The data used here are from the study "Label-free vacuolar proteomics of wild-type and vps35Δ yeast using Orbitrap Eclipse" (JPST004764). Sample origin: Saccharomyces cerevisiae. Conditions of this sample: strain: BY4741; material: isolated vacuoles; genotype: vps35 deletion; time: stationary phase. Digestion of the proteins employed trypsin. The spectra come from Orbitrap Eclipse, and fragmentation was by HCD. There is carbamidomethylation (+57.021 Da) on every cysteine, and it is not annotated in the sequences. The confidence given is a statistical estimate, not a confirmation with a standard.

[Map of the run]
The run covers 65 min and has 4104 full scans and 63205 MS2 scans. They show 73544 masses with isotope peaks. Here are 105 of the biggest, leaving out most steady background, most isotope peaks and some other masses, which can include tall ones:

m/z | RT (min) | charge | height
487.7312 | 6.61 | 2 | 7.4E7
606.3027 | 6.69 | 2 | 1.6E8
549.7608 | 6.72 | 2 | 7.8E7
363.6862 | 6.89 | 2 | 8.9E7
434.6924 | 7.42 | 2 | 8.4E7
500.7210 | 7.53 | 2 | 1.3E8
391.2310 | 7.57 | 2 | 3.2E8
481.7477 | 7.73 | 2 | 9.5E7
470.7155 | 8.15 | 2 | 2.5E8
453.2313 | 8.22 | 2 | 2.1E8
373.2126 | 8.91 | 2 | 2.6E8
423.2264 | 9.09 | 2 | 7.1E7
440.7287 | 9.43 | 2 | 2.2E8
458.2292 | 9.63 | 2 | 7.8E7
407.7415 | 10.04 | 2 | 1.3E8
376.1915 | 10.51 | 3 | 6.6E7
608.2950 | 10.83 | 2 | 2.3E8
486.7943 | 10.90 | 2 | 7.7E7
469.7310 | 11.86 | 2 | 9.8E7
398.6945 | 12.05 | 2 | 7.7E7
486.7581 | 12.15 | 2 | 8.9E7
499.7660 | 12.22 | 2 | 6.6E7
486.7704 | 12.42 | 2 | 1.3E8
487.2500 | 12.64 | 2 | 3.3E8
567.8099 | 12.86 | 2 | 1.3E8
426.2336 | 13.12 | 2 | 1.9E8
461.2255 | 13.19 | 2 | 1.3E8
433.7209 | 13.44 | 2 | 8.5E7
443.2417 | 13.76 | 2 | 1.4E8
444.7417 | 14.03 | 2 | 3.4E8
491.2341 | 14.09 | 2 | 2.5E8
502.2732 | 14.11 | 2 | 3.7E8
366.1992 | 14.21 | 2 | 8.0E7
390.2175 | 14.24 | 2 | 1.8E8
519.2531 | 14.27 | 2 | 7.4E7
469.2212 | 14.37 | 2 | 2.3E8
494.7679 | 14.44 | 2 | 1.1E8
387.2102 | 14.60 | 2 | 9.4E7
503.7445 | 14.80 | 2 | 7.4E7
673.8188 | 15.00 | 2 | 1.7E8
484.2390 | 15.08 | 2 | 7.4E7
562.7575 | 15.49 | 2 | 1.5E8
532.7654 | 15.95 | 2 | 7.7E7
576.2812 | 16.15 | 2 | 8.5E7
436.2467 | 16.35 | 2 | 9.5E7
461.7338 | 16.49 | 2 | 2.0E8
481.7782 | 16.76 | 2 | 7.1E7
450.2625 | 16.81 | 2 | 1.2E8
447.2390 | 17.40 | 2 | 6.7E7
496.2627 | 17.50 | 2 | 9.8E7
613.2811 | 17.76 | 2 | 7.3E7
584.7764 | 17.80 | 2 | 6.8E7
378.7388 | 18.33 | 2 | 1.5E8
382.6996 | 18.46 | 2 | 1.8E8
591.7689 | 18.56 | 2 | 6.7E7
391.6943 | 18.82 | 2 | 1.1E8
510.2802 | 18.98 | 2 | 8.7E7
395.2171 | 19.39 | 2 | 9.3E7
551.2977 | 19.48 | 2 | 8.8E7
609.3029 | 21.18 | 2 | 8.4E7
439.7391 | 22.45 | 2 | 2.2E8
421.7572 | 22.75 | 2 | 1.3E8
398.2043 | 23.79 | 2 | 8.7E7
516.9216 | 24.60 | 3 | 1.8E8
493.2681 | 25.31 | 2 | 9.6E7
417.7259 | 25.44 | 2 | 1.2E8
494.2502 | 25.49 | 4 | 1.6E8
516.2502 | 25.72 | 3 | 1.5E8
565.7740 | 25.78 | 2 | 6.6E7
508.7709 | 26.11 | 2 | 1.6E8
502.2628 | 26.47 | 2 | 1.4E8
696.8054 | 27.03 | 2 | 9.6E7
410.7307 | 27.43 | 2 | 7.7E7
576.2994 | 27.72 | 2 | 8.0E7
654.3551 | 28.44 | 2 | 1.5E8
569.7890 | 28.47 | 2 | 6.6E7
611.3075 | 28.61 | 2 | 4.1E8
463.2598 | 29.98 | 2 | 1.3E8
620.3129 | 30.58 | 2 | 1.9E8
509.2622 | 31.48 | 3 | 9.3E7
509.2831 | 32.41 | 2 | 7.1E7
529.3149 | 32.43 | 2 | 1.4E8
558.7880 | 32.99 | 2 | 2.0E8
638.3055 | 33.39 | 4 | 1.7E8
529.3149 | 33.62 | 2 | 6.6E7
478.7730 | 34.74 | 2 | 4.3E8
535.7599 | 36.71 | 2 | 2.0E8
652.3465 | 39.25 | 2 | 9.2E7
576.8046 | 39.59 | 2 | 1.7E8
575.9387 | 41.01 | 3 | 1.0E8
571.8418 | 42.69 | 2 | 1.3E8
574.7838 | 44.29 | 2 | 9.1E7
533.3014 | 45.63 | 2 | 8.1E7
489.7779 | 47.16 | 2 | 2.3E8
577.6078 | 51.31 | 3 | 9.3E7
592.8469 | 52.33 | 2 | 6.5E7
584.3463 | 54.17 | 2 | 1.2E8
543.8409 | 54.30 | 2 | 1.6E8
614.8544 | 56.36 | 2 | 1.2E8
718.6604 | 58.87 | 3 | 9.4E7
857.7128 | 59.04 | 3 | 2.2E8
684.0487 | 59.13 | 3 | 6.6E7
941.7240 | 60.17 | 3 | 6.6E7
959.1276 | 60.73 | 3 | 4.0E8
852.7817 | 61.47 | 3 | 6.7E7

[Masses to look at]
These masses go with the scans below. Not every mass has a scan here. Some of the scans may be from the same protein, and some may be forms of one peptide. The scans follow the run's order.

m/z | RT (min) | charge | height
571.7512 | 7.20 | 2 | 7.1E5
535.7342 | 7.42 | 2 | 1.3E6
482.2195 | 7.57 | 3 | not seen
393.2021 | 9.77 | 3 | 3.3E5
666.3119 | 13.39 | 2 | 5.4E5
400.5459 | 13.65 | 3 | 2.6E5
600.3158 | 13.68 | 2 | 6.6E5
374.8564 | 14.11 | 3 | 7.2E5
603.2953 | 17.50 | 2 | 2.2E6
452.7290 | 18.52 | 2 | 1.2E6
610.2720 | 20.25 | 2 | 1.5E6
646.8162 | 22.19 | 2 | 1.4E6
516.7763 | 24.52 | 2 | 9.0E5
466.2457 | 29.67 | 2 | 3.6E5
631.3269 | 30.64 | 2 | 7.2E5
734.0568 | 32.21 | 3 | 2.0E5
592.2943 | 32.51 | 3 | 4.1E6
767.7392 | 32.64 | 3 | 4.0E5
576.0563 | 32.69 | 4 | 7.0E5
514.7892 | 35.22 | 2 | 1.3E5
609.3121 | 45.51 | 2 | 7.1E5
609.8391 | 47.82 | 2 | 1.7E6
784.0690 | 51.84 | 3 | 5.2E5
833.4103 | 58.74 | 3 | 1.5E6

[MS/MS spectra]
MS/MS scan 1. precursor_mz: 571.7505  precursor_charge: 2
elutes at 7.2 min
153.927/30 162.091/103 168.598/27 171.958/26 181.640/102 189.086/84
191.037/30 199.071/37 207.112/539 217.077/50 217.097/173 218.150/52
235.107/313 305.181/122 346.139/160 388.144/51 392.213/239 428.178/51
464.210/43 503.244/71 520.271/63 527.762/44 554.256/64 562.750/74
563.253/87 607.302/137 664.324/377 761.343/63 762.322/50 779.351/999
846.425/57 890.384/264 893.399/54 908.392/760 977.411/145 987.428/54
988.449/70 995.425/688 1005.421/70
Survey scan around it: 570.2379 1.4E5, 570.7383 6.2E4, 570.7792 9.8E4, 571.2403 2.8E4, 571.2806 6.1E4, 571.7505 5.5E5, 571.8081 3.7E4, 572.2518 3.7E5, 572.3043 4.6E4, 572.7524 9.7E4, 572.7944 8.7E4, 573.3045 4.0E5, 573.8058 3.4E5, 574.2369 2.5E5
ID: FSEN[Deamidated]GSQSSAK
Posterior probability: 0.99
Source protein: Spindle pole body component 110 (SPC110, P32380)
Matched peaks: 207.11 (a2), 217.10 (b2-H2O), 218.15 (y2), 235.11 (b2), 305.18 (y3), 346.14 (b3-H2O), 388.14 (int N[Deamidated]GSQ), 392.21 (y4), 503.24 (y5-NH3), 520.27 (y5), 562.75 (p-H2O 2+), 563.25 (p-H2O 2+ iso1), 607.30 (y6), 664.32 (y7), 761.34 (y8-H2O), 762.32 (y8-NH3), 779.35 (y8), 890.38 (y9-H2O), 908.39 (y9), 977.41 (y10-H2O), 995.43 (y10)

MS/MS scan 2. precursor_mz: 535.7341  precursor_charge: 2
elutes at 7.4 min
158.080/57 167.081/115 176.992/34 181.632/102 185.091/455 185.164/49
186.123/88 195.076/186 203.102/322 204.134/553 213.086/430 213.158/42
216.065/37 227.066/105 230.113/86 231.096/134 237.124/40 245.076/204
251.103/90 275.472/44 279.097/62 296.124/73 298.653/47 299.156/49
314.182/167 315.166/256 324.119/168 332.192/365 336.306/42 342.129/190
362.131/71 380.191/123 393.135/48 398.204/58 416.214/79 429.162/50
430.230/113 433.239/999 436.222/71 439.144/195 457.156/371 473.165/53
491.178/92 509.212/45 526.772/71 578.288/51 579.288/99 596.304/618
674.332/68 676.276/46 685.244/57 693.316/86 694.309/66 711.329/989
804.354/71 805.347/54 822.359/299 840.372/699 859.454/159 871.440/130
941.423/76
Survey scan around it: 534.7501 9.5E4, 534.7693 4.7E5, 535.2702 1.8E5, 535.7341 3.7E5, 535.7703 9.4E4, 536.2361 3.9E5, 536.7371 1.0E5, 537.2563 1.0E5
ID: ETEDYTQGK
Posterior probability: 0.99
Source protein: Protein AST2 (AST2, P39945)
Matched peaks: 186.12 (y2-H2O), 203.10 (a2), 204.13 (y2), 213.09 (b2-H2O), 227.07 (int ED-H2O), 230.11 (int TQ), 231.10 (b2), 245.08 (int ED), 251.10 (int DY-CO), 279.10 (int DY), 298.65 (y5 2+), 314.18 (y3-H2O), 315.17 (y3-NH3), 332.19 (y3), 342.13 (b3-H2O), 416.21 (y4-NH3), 433.24 (y4), 457.16 (b4-H2O), 578.29 (y5-H2O), 596.30 (y5), 693.32 (y6-H2O), 694.31 (y6-NH3), 711.33 (y6), 822.36 (y7-H2O), 840.37 (y7), 941.42 (y8)

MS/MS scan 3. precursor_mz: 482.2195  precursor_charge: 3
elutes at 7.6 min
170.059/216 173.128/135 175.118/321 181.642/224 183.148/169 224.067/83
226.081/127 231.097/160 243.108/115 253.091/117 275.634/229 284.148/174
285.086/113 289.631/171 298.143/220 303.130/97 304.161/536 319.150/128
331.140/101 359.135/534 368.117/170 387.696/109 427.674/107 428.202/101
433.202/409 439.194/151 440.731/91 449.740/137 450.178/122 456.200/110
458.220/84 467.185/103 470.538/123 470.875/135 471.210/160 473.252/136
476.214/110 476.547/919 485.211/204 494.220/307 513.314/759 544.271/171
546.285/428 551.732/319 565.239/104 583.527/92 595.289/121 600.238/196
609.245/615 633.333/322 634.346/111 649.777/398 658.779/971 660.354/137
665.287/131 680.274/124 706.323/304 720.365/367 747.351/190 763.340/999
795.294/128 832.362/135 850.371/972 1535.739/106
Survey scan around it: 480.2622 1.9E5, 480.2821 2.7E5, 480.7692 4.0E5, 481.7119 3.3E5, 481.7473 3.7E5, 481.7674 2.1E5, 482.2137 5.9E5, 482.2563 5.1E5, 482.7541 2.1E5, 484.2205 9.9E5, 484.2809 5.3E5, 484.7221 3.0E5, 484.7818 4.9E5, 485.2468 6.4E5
ID: KVDDHSGCIEER
Posterior probability: 0.99
Source protein: Spindle pole body component 110 (SPC110, P32380)
Matched peaks: 175.12 (y1), 253.09 (int DH), 289.63 (b5-NH3 2+), 298.14 (b5 2+), 304.16 (y2), 368.12 (int DDH), 433.20 (y3), 458.22 (b4), 467.19 (int VDDH), 476.21 (p-H2O 3+), 476.55 (p-NH3 3+), 485.21 (y8-H2O 2+), 494.22 (y8 2+), 546.29 (y4), 551.73 (y9 2+), 595.29 (b5), 600.24 (y10-H2O 2+), 609.25 (y10 2+), 649.78 (y11-H2O 2+), 658.78 (y11 2+), 665.29 (b6-NH3), 706.32 (y5), 763.34 (y6), 832.36 (y7-H2O), 850.37 (y7)

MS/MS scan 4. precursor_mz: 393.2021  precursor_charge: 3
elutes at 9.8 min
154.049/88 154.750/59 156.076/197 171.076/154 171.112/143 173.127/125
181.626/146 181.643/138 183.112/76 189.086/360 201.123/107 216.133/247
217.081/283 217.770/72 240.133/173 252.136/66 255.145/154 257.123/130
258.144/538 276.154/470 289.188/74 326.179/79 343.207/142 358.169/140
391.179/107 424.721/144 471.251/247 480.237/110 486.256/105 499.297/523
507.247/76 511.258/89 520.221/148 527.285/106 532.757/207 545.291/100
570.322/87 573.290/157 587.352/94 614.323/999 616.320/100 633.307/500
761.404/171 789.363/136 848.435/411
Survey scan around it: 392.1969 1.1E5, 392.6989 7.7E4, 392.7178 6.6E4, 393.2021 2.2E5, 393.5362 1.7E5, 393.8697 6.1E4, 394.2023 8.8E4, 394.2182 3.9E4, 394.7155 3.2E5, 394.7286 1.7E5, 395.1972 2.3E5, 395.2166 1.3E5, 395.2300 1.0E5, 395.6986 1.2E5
ID: ISESKLEDEK
Posterior probability: 0.99
Source protein: Spindle pole body component 110 (SPC110, P32380)
Matched peaks: 173.13 (a2), 183.11 (b2-H2O), 201.12 (b2), 258.14 (y2-H2O), 276.15 (y2), 391.18 (y3), 424.72 (y7 2+), 480.24 (y8-H2O 2+), 486.26 (int KLED), 520.22 (y4), 527.29 (b5-H2O), 532.76 (y9 2+), 545.29 (b5), 633.31 (y5), 761.40 (y6), 848.44 (y7)

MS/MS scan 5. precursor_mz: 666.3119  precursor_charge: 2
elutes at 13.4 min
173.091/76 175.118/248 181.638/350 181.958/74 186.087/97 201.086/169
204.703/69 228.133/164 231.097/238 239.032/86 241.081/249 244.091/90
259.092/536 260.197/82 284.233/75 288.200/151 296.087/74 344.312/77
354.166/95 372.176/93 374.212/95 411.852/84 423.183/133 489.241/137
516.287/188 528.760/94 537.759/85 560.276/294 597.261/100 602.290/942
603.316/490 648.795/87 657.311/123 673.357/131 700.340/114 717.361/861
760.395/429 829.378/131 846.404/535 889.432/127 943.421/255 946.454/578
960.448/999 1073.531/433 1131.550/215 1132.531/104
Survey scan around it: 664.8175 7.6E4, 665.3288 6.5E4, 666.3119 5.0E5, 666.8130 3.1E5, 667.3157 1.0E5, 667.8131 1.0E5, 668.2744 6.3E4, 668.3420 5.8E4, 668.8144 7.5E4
ID: EELNENSNNIR
Posterior probability: 0.99
Source protein: Spindle pole body component 110 (SPC110, P32380)
Matched peaks: 175.12 (y1), 228.13 (int LN), 231.10 (a2), 241.08 (b2-H2O), 244.09 (int NE), 259.09 (b2), 288.20 (y2), 354.17 (b3-H2O), 372.18 (b3), 516.29 (y4), 528.76 (y9-NH3 2+), 603.32 (y5), 657.31 (p-H2O 2+), 700.34 (y6-NH3), 717.36 (y6), 829.38 (y7-NH3), 846.40 (y7), 943.42 (y8-NH3), 960.45 (y8), 1073.53 (y9)

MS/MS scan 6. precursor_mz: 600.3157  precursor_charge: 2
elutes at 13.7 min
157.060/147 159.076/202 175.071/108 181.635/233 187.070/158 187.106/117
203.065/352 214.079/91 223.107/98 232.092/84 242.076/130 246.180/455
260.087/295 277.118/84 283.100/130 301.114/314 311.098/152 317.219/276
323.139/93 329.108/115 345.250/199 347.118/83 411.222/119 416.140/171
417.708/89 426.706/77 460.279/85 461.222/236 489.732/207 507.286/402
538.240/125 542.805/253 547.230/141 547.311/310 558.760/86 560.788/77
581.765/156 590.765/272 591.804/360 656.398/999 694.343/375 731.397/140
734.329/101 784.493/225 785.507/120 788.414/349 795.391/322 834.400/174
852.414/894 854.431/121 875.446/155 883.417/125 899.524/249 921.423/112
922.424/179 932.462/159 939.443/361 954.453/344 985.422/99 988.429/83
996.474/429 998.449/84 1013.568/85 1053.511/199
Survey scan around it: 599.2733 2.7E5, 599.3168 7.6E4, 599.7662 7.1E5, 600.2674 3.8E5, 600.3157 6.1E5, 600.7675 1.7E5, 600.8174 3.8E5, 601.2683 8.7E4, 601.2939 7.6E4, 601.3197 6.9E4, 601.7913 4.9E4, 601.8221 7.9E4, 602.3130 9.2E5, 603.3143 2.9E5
ID: DANDKPLEAVK
Posterior probability: 0.99
Source protein: Peptidyl-prolyl cis-trans isomerase B (CPR2, P23285)
Matched peaks: 159.08 (a2), 187.07 (b2), 246.18 (y2), 283.10 (b3-H2O), 301.11 (b3), 317.22 (y3), 411.22 (int PLEA), 416.14 (b4), 507.29 (y9 2+), 542.81 (y10 2+), 591.80 (p-NH3 2+), 656.40 (y6), 784.49 (y7), 883.42 (b8), 899.52 (y8), 954.45 (b9), 1013.57 (y9), 1053.51 (b10)
Likely also present: SNGSGTM[Oxidation]SDVVK, 2+, precursor 599.27. Ions: 345.25 (y3), 460.28 (y4), 547.31 (y5), 694.34 (y6), 795.39 (y7), 852.41 (y8), 939.44 (y9), 996.47 (y10)

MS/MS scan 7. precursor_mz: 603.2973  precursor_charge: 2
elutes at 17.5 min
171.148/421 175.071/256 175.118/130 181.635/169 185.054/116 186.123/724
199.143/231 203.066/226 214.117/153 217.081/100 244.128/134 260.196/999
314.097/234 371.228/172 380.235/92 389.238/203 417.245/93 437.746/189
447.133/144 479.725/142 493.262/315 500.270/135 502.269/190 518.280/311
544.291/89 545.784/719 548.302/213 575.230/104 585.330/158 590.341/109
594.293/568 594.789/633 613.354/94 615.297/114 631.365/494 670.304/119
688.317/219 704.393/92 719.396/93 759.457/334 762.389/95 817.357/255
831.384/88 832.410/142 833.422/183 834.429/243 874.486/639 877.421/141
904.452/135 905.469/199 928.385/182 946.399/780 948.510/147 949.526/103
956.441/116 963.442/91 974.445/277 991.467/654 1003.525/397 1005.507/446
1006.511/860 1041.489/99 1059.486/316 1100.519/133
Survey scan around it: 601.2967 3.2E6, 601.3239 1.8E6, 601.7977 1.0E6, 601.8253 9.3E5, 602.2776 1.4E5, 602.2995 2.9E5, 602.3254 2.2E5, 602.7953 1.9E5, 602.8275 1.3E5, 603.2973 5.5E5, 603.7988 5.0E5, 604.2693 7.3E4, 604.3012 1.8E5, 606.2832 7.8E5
ID: DSEDKIEELK
Posterior probability: 0.99
Source protein: Spindle pole body component 110 (SPC110, P32380)
Matched peaks: 175.07 (a2), 185.05 (b2-H2O), 203.07 (b2), 217.08 (int SE), 244.13 (int DK), 260.20 (y2), 314.10 (b3-H2O), 371.23 (y3-H2O), 380.24 (y6 2+), 389.24 (y3), 437.75 (y7 2+), 447.13 (b4), 493.26 (y8-H2O 2+), 500.27 (y4-H2O), 502.27 (y8 2+), 518.28 (y4), 545.78 (y9 2+), 575.23 (b5), 594.29 (p-H2O 2+), 594.79 (p-NH3 2+), 613.35 (y5-H2O), 631.37 (y5), 670.30 (b6-H2O), 688.32 (b6), 759.46 (y6), 817.36 (b7), 874.49 (y7), 928.39 (b8-H2O), 946.40 (b8), 1003.53 (y8), 1059.49 (b9)

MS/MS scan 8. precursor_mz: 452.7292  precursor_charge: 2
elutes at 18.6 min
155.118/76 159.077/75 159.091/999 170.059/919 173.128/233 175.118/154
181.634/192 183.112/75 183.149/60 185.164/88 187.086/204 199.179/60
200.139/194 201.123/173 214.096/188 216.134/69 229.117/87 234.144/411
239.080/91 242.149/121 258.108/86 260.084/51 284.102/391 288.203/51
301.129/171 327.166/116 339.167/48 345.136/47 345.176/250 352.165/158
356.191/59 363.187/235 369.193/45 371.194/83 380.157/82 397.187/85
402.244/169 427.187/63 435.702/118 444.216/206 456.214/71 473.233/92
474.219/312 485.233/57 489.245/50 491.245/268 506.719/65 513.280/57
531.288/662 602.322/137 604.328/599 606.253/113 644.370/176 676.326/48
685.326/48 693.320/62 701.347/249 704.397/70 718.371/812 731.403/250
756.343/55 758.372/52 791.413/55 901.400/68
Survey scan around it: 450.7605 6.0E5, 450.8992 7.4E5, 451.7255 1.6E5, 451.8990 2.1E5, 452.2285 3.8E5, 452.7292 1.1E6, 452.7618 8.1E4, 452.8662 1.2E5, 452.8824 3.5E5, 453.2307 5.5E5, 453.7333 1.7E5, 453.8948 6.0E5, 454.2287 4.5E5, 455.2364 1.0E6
ID: WNLQESK
Posterior probability: 0.99
Source protein: Spindle pole body component 110 (SPC110, P32380)
Matched peaks: 159.09 (imm. W), 216.13 (y2-H2O), 234.14 (y2), 242.15 (int LQ), 258.11 (int QE), 284.10 (b2-NH3), 301.13 (b2), 345.18 (y3-H2O), 356.19 (int NLQ), 363.19 (y3), 371.19 (int LQE), 397.19 (b3-NH3), 444.22 (p-NH3 2+), 473.23 (y4-H2O), 474.22 (y4-NH3), 485.23 (int NLQE), 491.25 (y4), 604.33 (y5), 701.35 (y6-NH3), 718.37 (y6)
Likely also present: GDSLENLR, 2+, precursor 452.23. Ions: 175.12 (y1), 288.20 (y2), 402.24 (y3), 531.29 (y4), 644.37 (y5), 731.40 (y6)

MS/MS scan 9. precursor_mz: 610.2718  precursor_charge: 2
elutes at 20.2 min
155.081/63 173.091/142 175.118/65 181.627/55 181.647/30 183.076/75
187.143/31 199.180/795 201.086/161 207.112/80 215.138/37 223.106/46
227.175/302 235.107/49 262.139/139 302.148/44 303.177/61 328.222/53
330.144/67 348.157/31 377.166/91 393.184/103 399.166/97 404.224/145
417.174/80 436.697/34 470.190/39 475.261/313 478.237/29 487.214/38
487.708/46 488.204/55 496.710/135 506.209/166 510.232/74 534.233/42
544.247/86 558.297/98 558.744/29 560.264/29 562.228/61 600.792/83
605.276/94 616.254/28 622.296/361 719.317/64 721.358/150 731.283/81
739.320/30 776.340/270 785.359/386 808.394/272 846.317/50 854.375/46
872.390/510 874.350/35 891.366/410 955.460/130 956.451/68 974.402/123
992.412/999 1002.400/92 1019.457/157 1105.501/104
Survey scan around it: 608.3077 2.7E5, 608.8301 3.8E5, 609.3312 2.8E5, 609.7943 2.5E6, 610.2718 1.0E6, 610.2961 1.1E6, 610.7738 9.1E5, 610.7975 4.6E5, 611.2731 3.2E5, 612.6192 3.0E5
ID: EAFSYM[Oxidation]ATQR
Posterior probability: 0.99
Source protein: Protein AST2 (AST2, P39945) (or a close relative)
Matched peaks: 173.09 (a2), 175.12 (y1), 183.08 (b2-H2O), 201.09 (b2), 303.18 (y2), 330.14 (b3-H2O), 348.16 (b3), 393.18 (y6 2+), 404.22 (y3), 417.17 (b4-H2O), 436.70 (y7 2+), 475.26 (y4), 478.24 (y8-CH4SO 2+), 510.23 (y8 2+), 558.30 (y5-CH4SO), 622.30 (y5), 721.36 (y6-CH4SO), 785.36 (y6), 808.39 (y7-CH4SO), 854.38 (y7-H2O), 872.39 (y7), 955.46 (y8-CH4SO), 1019.46 (y8)
Likely also present: LLTDGNVEDDK, 2+, precursor 609.79. Ions: 227.18 (b2), 262.14 (y2), 328.22 (b3), 377.17 (y3), 506.21 (y4), 605.28 (y5), 719.32 (y6), 776.34 (y7), 891.37 (y8), 992.41 (y9), 1105.50 (y10)

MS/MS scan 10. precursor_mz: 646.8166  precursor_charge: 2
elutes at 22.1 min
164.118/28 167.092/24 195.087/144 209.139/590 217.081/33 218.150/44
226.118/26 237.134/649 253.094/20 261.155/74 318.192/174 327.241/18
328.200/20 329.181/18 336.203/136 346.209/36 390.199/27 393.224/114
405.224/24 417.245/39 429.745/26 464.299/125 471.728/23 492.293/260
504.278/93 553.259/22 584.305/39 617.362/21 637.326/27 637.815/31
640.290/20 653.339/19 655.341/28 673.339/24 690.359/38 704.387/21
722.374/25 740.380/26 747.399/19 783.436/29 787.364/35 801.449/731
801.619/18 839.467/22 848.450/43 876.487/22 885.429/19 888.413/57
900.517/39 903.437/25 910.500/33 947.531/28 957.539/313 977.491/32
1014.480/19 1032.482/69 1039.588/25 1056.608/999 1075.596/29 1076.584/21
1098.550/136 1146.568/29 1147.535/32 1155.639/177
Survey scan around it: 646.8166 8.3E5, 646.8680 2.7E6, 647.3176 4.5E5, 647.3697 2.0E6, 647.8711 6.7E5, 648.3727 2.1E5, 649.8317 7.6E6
ID: HGPITFSYENK
Posterior probability: 0.90
Source protein: Protein AST2 (AST2, P39945)
Matched peaks: 167.09 (a2), 195.09 (b2), 261.16 (y2), 390.20 (y3), 405.22 (b4), 553.26 (y4), 637.82 (p-H2O 2+), 640.29 (y5), 653.34 (b6), 722.37 (b7-H2O), 740.38 (b7), 787.36 (y6), 885.43 (b8-H2O), 888.41 (y7), 903.44 (b8), 1014.48 (b9-H2O), 1032.48 (b9), 1098.55 (y9)

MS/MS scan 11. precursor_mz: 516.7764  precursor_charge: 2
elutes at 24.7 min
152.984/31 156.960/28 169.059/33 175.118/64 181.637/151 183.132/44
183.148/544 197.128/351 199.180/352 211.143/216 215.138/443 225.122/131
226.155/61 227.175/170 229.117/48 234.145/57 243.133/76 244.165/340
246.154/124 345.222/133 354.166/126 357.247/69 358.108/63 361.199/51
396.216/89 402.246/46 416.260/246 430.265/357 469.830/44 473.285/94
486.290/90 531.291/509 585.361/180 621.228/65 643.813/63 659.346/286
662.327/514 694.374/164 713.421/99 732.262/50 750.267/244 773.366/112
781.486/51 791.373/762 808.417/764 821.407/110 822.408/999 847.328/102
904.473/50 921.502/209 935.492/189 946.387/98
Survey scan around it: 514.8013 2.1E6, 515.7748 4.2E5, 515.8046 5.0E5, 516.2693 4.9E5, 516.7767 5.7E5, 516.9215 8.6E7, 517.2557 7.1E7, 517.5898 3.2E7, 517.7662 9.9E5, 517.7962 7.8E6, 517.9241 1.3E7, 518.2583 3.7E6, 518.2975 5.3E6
ID: PIYGEAGIGR
Posterior probability: 0.99
Source protein: Protein AST2 (AST2, P39945)
Matched peaks: 175.12 (y1), 183.15 (a2), 211.14 (b2), 345.22 (y3), 402.25 (y4), 473.29 (y5), 659.35 (y7), 822.41 (y8), 935.49 (y9)

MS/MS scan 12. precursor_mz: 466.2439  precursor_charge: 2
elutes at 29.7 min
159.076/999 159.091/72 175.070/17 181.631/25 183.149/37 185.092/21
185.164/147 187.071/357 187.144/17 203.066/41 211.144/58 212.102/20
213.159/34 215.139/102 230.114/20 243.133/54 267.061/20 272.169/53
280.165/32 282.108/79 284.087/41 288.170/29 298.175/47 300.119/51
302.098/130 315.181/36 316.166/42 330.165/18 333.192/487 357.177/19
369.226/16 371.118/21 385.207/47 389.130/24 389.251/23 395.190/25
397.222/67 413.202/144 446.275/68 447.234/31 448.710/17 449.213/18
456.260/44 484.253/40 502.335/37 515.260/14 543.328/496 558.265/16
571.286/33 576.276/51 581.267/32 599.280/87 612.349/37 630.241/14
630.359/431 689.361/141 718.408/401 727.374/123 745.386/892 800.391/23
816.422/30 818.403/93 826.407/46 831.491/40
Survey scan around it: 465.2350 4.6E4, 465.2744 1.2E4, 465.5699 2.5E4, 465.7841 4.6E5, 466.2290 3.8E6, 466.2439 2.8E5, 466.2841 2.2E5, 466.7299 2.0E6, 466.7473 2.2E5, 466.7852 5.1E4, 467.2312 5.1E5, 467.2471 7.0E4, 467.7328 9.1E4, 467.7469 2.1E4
ID: IEIENWK
Posterior probability: 0.85
Source protein: Spindle pole body component 110 (SPC110, P32380)
Matched peaks: 159.09 (imm. W), 215.14 (a2), 243.13 (b2), 315.18 (y2-H2O), 316.17 (y2-NH3), 333.19 (y2), 447.23 (y3), 558.27 (y4-H2O), 576.28 (y4), 689.36 (y5), 800.39 (y6-H2O), 818.40 (y6)
Likely also present: DADSPLWK, 2+, precursor 466.23. Ions: 187.07 (b2), 302.10 (b3), 389.13 (b4), 446.28 (y3), 543.33 (y4), 630.36 (y5), 745.39 (y6), 816.42 (y7)

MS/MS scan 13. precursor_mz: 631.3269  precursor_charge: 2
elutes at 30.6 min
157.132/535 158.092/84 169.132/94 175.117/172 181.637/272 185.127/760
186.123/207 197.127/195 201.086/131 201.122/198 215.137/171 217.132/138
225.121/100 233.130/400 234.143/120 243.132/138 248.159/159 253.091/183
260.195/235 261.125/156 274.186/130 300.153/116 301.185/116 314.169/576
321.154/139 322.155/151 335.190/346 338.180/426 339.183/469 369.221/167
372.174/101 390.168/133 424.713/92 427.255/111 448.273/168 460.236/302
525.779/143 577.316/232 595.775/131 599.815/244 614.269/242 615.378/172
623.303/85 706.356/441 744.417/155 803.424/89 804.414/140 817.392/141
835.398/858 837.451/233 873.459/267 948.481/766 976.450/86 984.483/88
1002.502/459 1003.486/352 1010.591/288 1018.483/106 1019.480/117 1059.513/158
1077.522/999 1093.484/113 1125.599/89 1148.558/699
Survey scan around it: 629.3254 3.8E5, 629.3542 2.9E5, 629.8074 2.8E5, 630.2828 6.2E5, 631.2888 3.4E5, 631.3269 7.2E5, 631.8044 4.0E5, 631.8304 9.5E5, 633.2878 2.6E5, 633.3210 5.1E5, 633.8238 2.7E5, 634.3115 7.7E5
ID: IAELEEEISTK
Posterior probability: 0.99
Source protein: Spindle pole body component 110 (SPC110, P32380)
Matched peaks: 157.13 (a2), 185.13 (b2), 201.09 (int AE), 201.12 (int IS), 215.14 (int EL-CO), 225.12 (int EL-H2O), 243.13 (int EL), 248.16 (y2), 314.17 (b3), 335.19 (y3), 372.17 (int ELE), 427.26 (b4), 448.27 (y4), 577.32 (y5), 706.36 (y6), 817.39 (y7-H2O), 835.40 (y7), 948.48 (y8), 1059.51 (y9-H2O), 1077.52 (y9), 1148.56 (y10)

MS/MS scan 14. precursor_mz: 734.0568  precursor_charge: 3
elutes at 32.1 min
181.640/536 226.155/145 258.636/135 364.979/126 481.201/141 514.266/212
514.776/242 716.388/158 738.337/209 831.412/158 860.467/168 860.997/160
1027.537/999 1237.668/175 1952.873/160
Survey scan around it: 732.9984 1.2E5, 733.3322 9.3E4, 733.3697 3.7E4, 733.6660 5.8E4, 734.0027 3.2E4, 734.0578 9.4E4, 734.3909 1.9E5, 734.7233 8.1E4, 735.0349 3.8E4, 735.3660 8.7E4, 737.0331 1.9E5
ID: VDHEVSAPKPIPVDEPTLTR
Posterior probability: 0.90
Source protein: Protein AST2 (AST2, P39945)
Matched peaks: 226.16 (int PK), 481.20 (b4), 514.27 (y9 2+), 716.39 (y6), 738.34 (b7), 831.41 (y7), 860.47 (y16 2+), 1027.54 (y9), 1237.67 (y11)

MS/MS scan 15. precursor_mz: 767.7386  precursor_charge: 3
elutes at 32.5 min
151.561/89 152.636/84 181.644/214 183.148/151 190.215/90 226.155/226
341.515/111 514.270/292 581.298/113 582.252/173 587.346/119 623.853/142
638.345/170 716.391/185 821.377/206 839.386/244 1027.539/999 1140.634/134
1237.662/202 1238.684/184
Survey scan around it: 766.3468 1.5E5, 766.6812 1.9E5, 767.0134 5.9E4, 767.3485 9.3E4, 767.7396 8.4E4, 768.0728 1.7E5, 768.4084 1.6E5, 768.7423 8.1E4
Compared with scan 14, this peptide measures about 101.05 Da heavier. The peaks in common include that scan's y6, y9, y9 2+ and y11. Moved by the same mass: scan 14's b4 to 582.25 (b5 here), b7 to 839.39 (b8 here).
ID: TVDHEVSAPKPIPVDEPTLTR
Posterior probability: 0.90
Source protein: Protein AST2 (AST2, P39945)
Matched peaks: 226.16 (int PK), 514.27 (y9 2+), 581.30 (b11 2+), 582.25 (b5), 587.35 (y5), 716.39 (y6), 821.38 (b8-H2O), 839.39 (b8), 1027.54 (y9), 1140.63 (y10), 1237.66 (y11)

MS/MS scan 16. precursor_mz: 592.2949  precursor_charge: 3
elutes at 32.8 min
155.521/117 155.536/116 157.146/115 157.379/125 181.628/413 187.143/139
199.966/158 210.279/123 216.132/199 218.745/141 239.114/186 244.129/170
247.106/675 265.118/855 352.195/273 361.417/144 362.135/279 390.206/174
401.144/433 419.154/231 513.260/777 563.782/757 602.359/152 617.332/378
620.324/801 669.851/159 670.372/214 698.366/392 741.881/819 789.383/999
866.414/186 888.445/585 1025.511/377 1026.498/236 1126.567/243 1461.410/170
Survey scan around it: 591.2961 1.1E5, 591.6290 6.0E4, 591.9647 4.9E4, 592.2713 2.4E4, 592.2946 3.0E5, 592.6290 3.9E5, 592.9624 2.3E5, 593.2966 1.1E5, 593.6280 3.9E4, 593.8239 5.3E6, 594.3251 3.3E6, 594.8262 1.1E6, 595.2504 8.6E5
ID: EYSGVITHVGDNLTNR
Posterior probability: 0.99
Source protein: Protein AST2 (AST2, P39945)
Matched peaks: 239.11 (int TH), 244.13 (int SGV), 265.12 (a2), 352.20 (int ITH), 362.14 (b3-H2O), 390.21 (y3), 419.15 (b4-H2O), 513.26 (y9 2+), 563.78 (y10 2+), 617.33 (y5), 620.32 (y11 2+), 669.85 (y12 2+), 698.37 (y13 2+), 741.88 (y14 2+), 789.38 (y7), 888.45 (y8), 1025.51 (y9), 1126.57 (y10)

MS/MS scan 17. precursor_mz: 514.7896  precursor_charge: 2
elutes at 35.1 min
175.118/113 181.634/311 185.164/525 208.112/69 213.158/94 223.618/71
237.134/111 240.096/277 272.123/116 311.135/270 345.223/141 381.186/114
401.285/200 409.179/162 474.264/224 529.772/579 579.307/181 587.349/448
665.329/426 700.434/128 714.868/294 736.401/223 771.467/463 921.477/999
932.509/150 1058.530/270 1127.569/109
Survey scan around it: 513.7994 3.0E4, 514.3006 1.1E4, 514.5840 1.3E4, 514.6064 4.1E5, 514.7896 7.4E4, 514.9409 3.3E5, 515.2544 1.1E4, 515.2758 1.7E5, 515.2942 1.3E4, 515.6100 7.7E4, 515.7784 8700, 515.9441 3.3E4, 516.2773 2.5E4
ID: EQALLELGR
Posterior probability: 0.99
Source protein: Protein CAF40 (CAF40, P53829)
Matched peaks: 175.12 (y1), 240.10 (b2-H2O), 311.14 (b3-H2O), 345.22 (y3), 474.26 (y4), 587.35 (y5), 700.43 (y6), 771.47 (y7)

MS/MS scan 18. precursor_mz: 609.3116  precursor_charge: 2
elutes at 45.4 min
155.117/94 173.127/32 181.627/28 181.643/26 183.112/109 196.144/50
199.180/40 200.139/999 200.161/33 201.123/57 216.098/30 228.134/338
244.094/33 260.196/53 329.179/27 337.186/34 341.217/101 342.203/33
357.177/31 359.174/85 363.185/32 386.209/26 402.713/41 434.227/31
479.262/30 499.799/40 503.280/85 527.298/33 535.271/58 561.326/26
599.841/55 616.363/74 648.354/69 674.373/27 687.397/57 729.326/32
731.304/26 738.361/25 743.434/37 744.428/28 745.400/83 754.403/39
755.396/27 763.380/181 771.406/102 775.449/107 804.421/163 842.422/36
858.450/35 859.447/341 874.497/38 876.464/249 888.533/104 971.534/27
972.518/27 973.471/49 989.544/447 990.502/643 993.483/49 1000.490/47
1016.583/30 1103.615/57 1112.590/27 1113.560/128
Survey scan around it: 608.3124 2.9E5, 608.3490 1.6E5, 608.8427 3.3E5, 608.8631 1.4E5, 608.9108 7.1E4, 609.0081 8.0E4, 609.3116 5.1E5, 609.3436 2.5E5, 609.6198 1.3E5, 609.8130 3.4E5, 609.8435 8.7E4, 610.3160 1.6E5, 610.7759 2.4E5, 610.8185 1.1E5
ID: NLMNELNELK
Posterior probability: 0.99
Source protein: Spindle pole body component 110 (SPC110, P32380)
Matched peaks: 200.14 (a2), 216.10 (int NE-CO), 228.13 (b2), 244.09 (int NE), 260.20 (y2), 357.18 (int NEL), 359.17 (b3), 503.28 (y4), 616.36 (y5), 745.40 (y6), 842.42 (y7-NH3), 859.45 (y7), 973.47 (y8-NH3), 990.50 (y8)
Likely also present: NILIDITATDK, 2+, precursor 608.84. Ions: 341.22 (b3), 363.19 (y3), 535.27 (y5), 648.35 (y6), 763.38 (y7), 876.46 (y8), 989.54 (y9)

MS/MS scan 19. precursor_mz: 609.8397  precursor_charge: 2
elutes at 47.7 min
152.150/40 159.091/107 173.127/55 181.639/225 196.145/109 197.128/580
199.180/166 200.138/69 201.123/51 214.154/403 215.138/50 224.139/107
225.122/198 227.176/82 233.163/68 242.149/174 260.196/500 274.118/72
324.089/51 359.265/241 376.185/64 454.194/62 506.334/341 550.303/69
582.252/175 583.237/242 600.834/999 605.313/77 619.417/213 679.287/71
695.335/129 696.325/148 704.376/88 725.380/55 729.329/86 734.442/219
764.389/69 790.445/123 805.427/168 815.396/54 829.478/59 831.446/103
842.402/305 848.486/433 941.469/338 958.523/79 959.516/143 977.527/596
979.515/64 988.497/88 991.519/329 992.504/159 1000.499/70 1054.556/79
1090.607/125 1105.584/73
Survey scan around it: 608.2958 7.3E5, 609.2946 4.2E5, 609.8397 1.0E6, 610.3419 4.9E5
ID: QLENDLFVIK
Posterior probability: 0.99
Source protein: Spindle pole body component 110 (SPC110, P32380)
Matched peaks: 214.15 (a2), 224.14 (b2-H2O), 225.12 (b2-NH3), 242.15 (b2), 260.20 (y2), 359.27 (y3), 376.19 (int DLF), 506.33 (y4), 582.25 (b5-H2O), 583.24 (b5-NH3), 600.83 (p-H2O 2+), 619.42 (y5), 695.34 (b6-H2O), 696.33 (b6-NH3), 734.44 (y6), 842.40 (b7-H2O), 848.49 (y7), 941.47 (b8-H2O), 959.52 (y8-H2O), 977.53 (y8), 1054.56 (b9-H2O), 1090.61 (y9)

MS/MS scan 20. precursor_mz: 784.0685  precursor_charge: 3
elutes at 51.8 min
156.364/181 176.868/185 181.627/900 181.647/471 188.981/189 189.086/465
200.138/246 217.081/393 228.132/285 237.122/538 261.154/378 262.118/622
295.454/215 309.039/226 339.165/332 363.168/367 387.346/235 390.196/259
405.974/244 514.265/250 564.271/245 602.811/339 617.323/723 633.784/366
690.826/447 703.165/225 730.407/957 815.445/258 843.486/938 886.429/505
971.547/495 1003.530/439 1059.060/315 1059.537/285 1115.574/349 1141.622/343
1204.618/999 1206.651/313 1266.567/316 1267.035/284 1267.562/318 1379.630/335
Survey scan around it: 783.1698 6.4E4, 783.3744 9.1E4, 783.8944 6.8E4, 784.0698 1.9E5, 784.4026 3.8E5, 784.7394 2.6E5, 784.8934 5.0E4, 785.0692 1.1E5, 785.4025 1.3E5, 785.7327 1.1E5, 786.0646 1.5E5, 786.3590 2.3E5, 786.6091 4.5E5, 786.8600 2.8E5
ID: SEQSNIQHDLNLQILNLENK
Posterior probability: 0.90
Source protein: Spindle pole body component 110 (SPC110, P32380)
Matched peaks: 189.09 (a2), 217.08 (b2), 261.15 (y2), 390.20 (y3), 617.32 (y5), 633.78 (b11 2+), 730.41 (y6), 843.49 (y7), 971.55 (y8), 1003.53 (y17 2+), 1059.06 (y18-NH3 2+), 1266.57 (b11), 1267.56 (b11 iso1), 1379.63 (b12)

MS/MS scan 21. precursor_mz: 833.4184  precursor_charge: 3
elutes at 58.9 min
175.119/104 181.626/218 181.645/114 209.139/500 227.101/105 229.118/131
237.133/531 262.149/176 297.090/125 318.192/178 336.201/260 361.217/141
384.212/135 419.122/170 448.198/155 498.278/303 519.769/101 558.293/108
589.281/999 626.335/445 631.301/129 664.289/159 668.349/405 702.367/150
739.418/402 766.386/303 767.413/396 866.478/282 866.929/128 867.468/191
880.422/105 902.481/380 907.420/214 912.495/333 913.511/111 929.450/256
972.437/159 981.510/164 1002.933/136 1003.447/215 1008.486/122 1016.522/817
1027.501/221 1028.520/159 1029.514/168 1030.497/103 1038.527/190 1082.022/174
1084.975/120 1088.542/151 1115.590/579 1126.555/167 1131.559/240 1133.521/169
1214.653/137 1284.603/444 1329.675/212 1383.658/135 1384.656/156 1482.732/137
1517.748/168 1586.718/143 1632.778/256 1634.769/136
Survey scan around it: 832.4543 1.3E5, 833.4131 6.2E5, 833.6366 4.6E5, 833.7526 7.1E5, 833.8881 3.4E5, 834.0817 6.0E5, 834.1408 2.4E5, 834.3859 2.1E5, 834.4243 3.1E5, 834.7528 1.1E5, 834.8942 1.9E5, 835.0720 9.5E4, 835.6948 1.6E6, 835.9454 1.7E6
ID: HVVFGQVVDGMDVVNYIQHVSR
Posterior probability: 0.90
Source protein: Peptidyl-prolyl cis-trans isomerase B (CPR2, P23285)
Matched peaks: 175.12 (y1), 209.14 (a2), 237.13 (b2), 262.15 (y2), 318.19 (b3-H2O), 336.20 (b3), 361.22 (y3), 384.21 (b7 2+), 419.12 (int DGMD), 498.28 (y4), 519.77 (b10 2+), 558.29 (y9 2+), 626.34 (y5), 668.35 (b6), 739.42 (y6), 767.41 (b7), 866.48 (b8), 880.42 (b16 2+), 902.48 (y7), 981.51 (b9), 1008.49 (y18 2+), 1016.52 (y8), 1038.53 (b10), 1082.02 (y19 2+), 1115.59 (y9), 1131.56 (y20 2+), 1214.65 (y10), 1284.60 (b12), 1329.68 (y11), 1383.66 (b13), 1384.66 (b13 iso1), 1482.73 (b14), 1517.75 (y13), 1632.78 (y14)
Likely also present: HDLTLWYVENNSNPLLPEDTK, 3+, precursor 833.41. Ions: 589.28 (y5), 702.37 (y6), 766.39 (b6), 912.50 (y8), 929.45 (b7), 1028.52 (b8), 1586.72 (b13)

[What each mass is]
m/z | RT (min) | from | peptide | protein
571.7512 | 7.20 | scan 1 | FSEN[Deamidated]GSQSSAK | SPC110
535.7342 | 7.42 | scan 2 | ETEDYTQGK | AST2
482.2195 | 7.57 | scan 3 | KVDDHSGCIEER | SPC110
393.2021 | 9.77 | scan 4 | ISESKLEDEK | SPC110
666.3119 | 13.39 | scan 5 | EELNENSNNIR | SPC110
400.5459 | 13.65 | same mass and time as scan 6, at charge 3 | DANDKPLEAVK | CPR2
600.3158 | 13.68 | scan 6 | DANDKPLEAVK | CPR2
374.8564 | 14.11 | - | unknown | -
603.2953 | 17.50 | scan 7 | DSEDKIEELK | SPC110
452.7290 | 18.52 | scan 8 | WNLQESK | SPC110
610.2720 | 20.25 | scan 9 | EAFSYM[Oxidation]ATQR | AST2 (or a close relative)
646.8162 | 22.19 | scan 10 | HGPITFSYENK | AST2
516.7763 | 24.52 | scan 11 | PIYGEAGIGR | AST2
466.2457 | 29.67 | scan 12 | IEIENWK | SPC110
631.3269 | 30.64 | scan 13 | IAELEEEISTK | SPC110
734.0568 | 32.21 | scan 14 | VDHEVSAPKPIPVDEPTLTR | AST2
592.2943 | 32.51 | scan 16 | EYSGVITHVGDNLTNR | AST2
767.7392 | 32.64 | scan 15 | TVDHEVSAPKPIPVDEPTLTR | AST2
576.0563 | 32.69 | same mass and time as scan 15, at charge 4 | TVDHEVSAPKPIPVDEPTLTR | AST2
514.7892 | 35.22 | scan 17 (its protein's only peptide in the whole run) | EQALLELGR | CAF40 (rests on one peptide)
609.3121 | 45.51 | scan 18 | NLMNELNELK | SPC110
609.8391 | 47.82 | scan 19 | QLENDLFVIK | SPC110
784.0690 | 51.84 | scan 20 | SEQSNIQHDLNLQILNLENK | SPC110
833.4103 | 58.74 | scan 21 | HVVFGQVVDGMDVVNYIQHVSR | CPR2

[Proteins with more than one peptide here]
- Scans 1, 3, 4, 5, 7, 8, 12, 13, 18, 19 and 20: 11 peptides of Spindle pole body component 110 (SPC110, P32380). These scans cover residues 218-229, 273-282, 341-351, 362-372, 445-454, 505-514, 569-578, 636-655, 672-678, 720-726 and 748-758 of its 944 residues.
- Scans 2, 9, 10, 11, 14, 15 and 16: 7 peptides of Protein AST2 (AST2, P39945). These scans cover residues 17-37, 59-69, 102-127, 289-297 and 409-418 of its 430 residues. 1 of the peptides could also come from a close relative.
- Scans 6 and 21: 2 peptides of Peptidyl-prolyl cis-trans isomerase B (CPR2, P23285). These scans cover residues 160-192 of its 205 residues.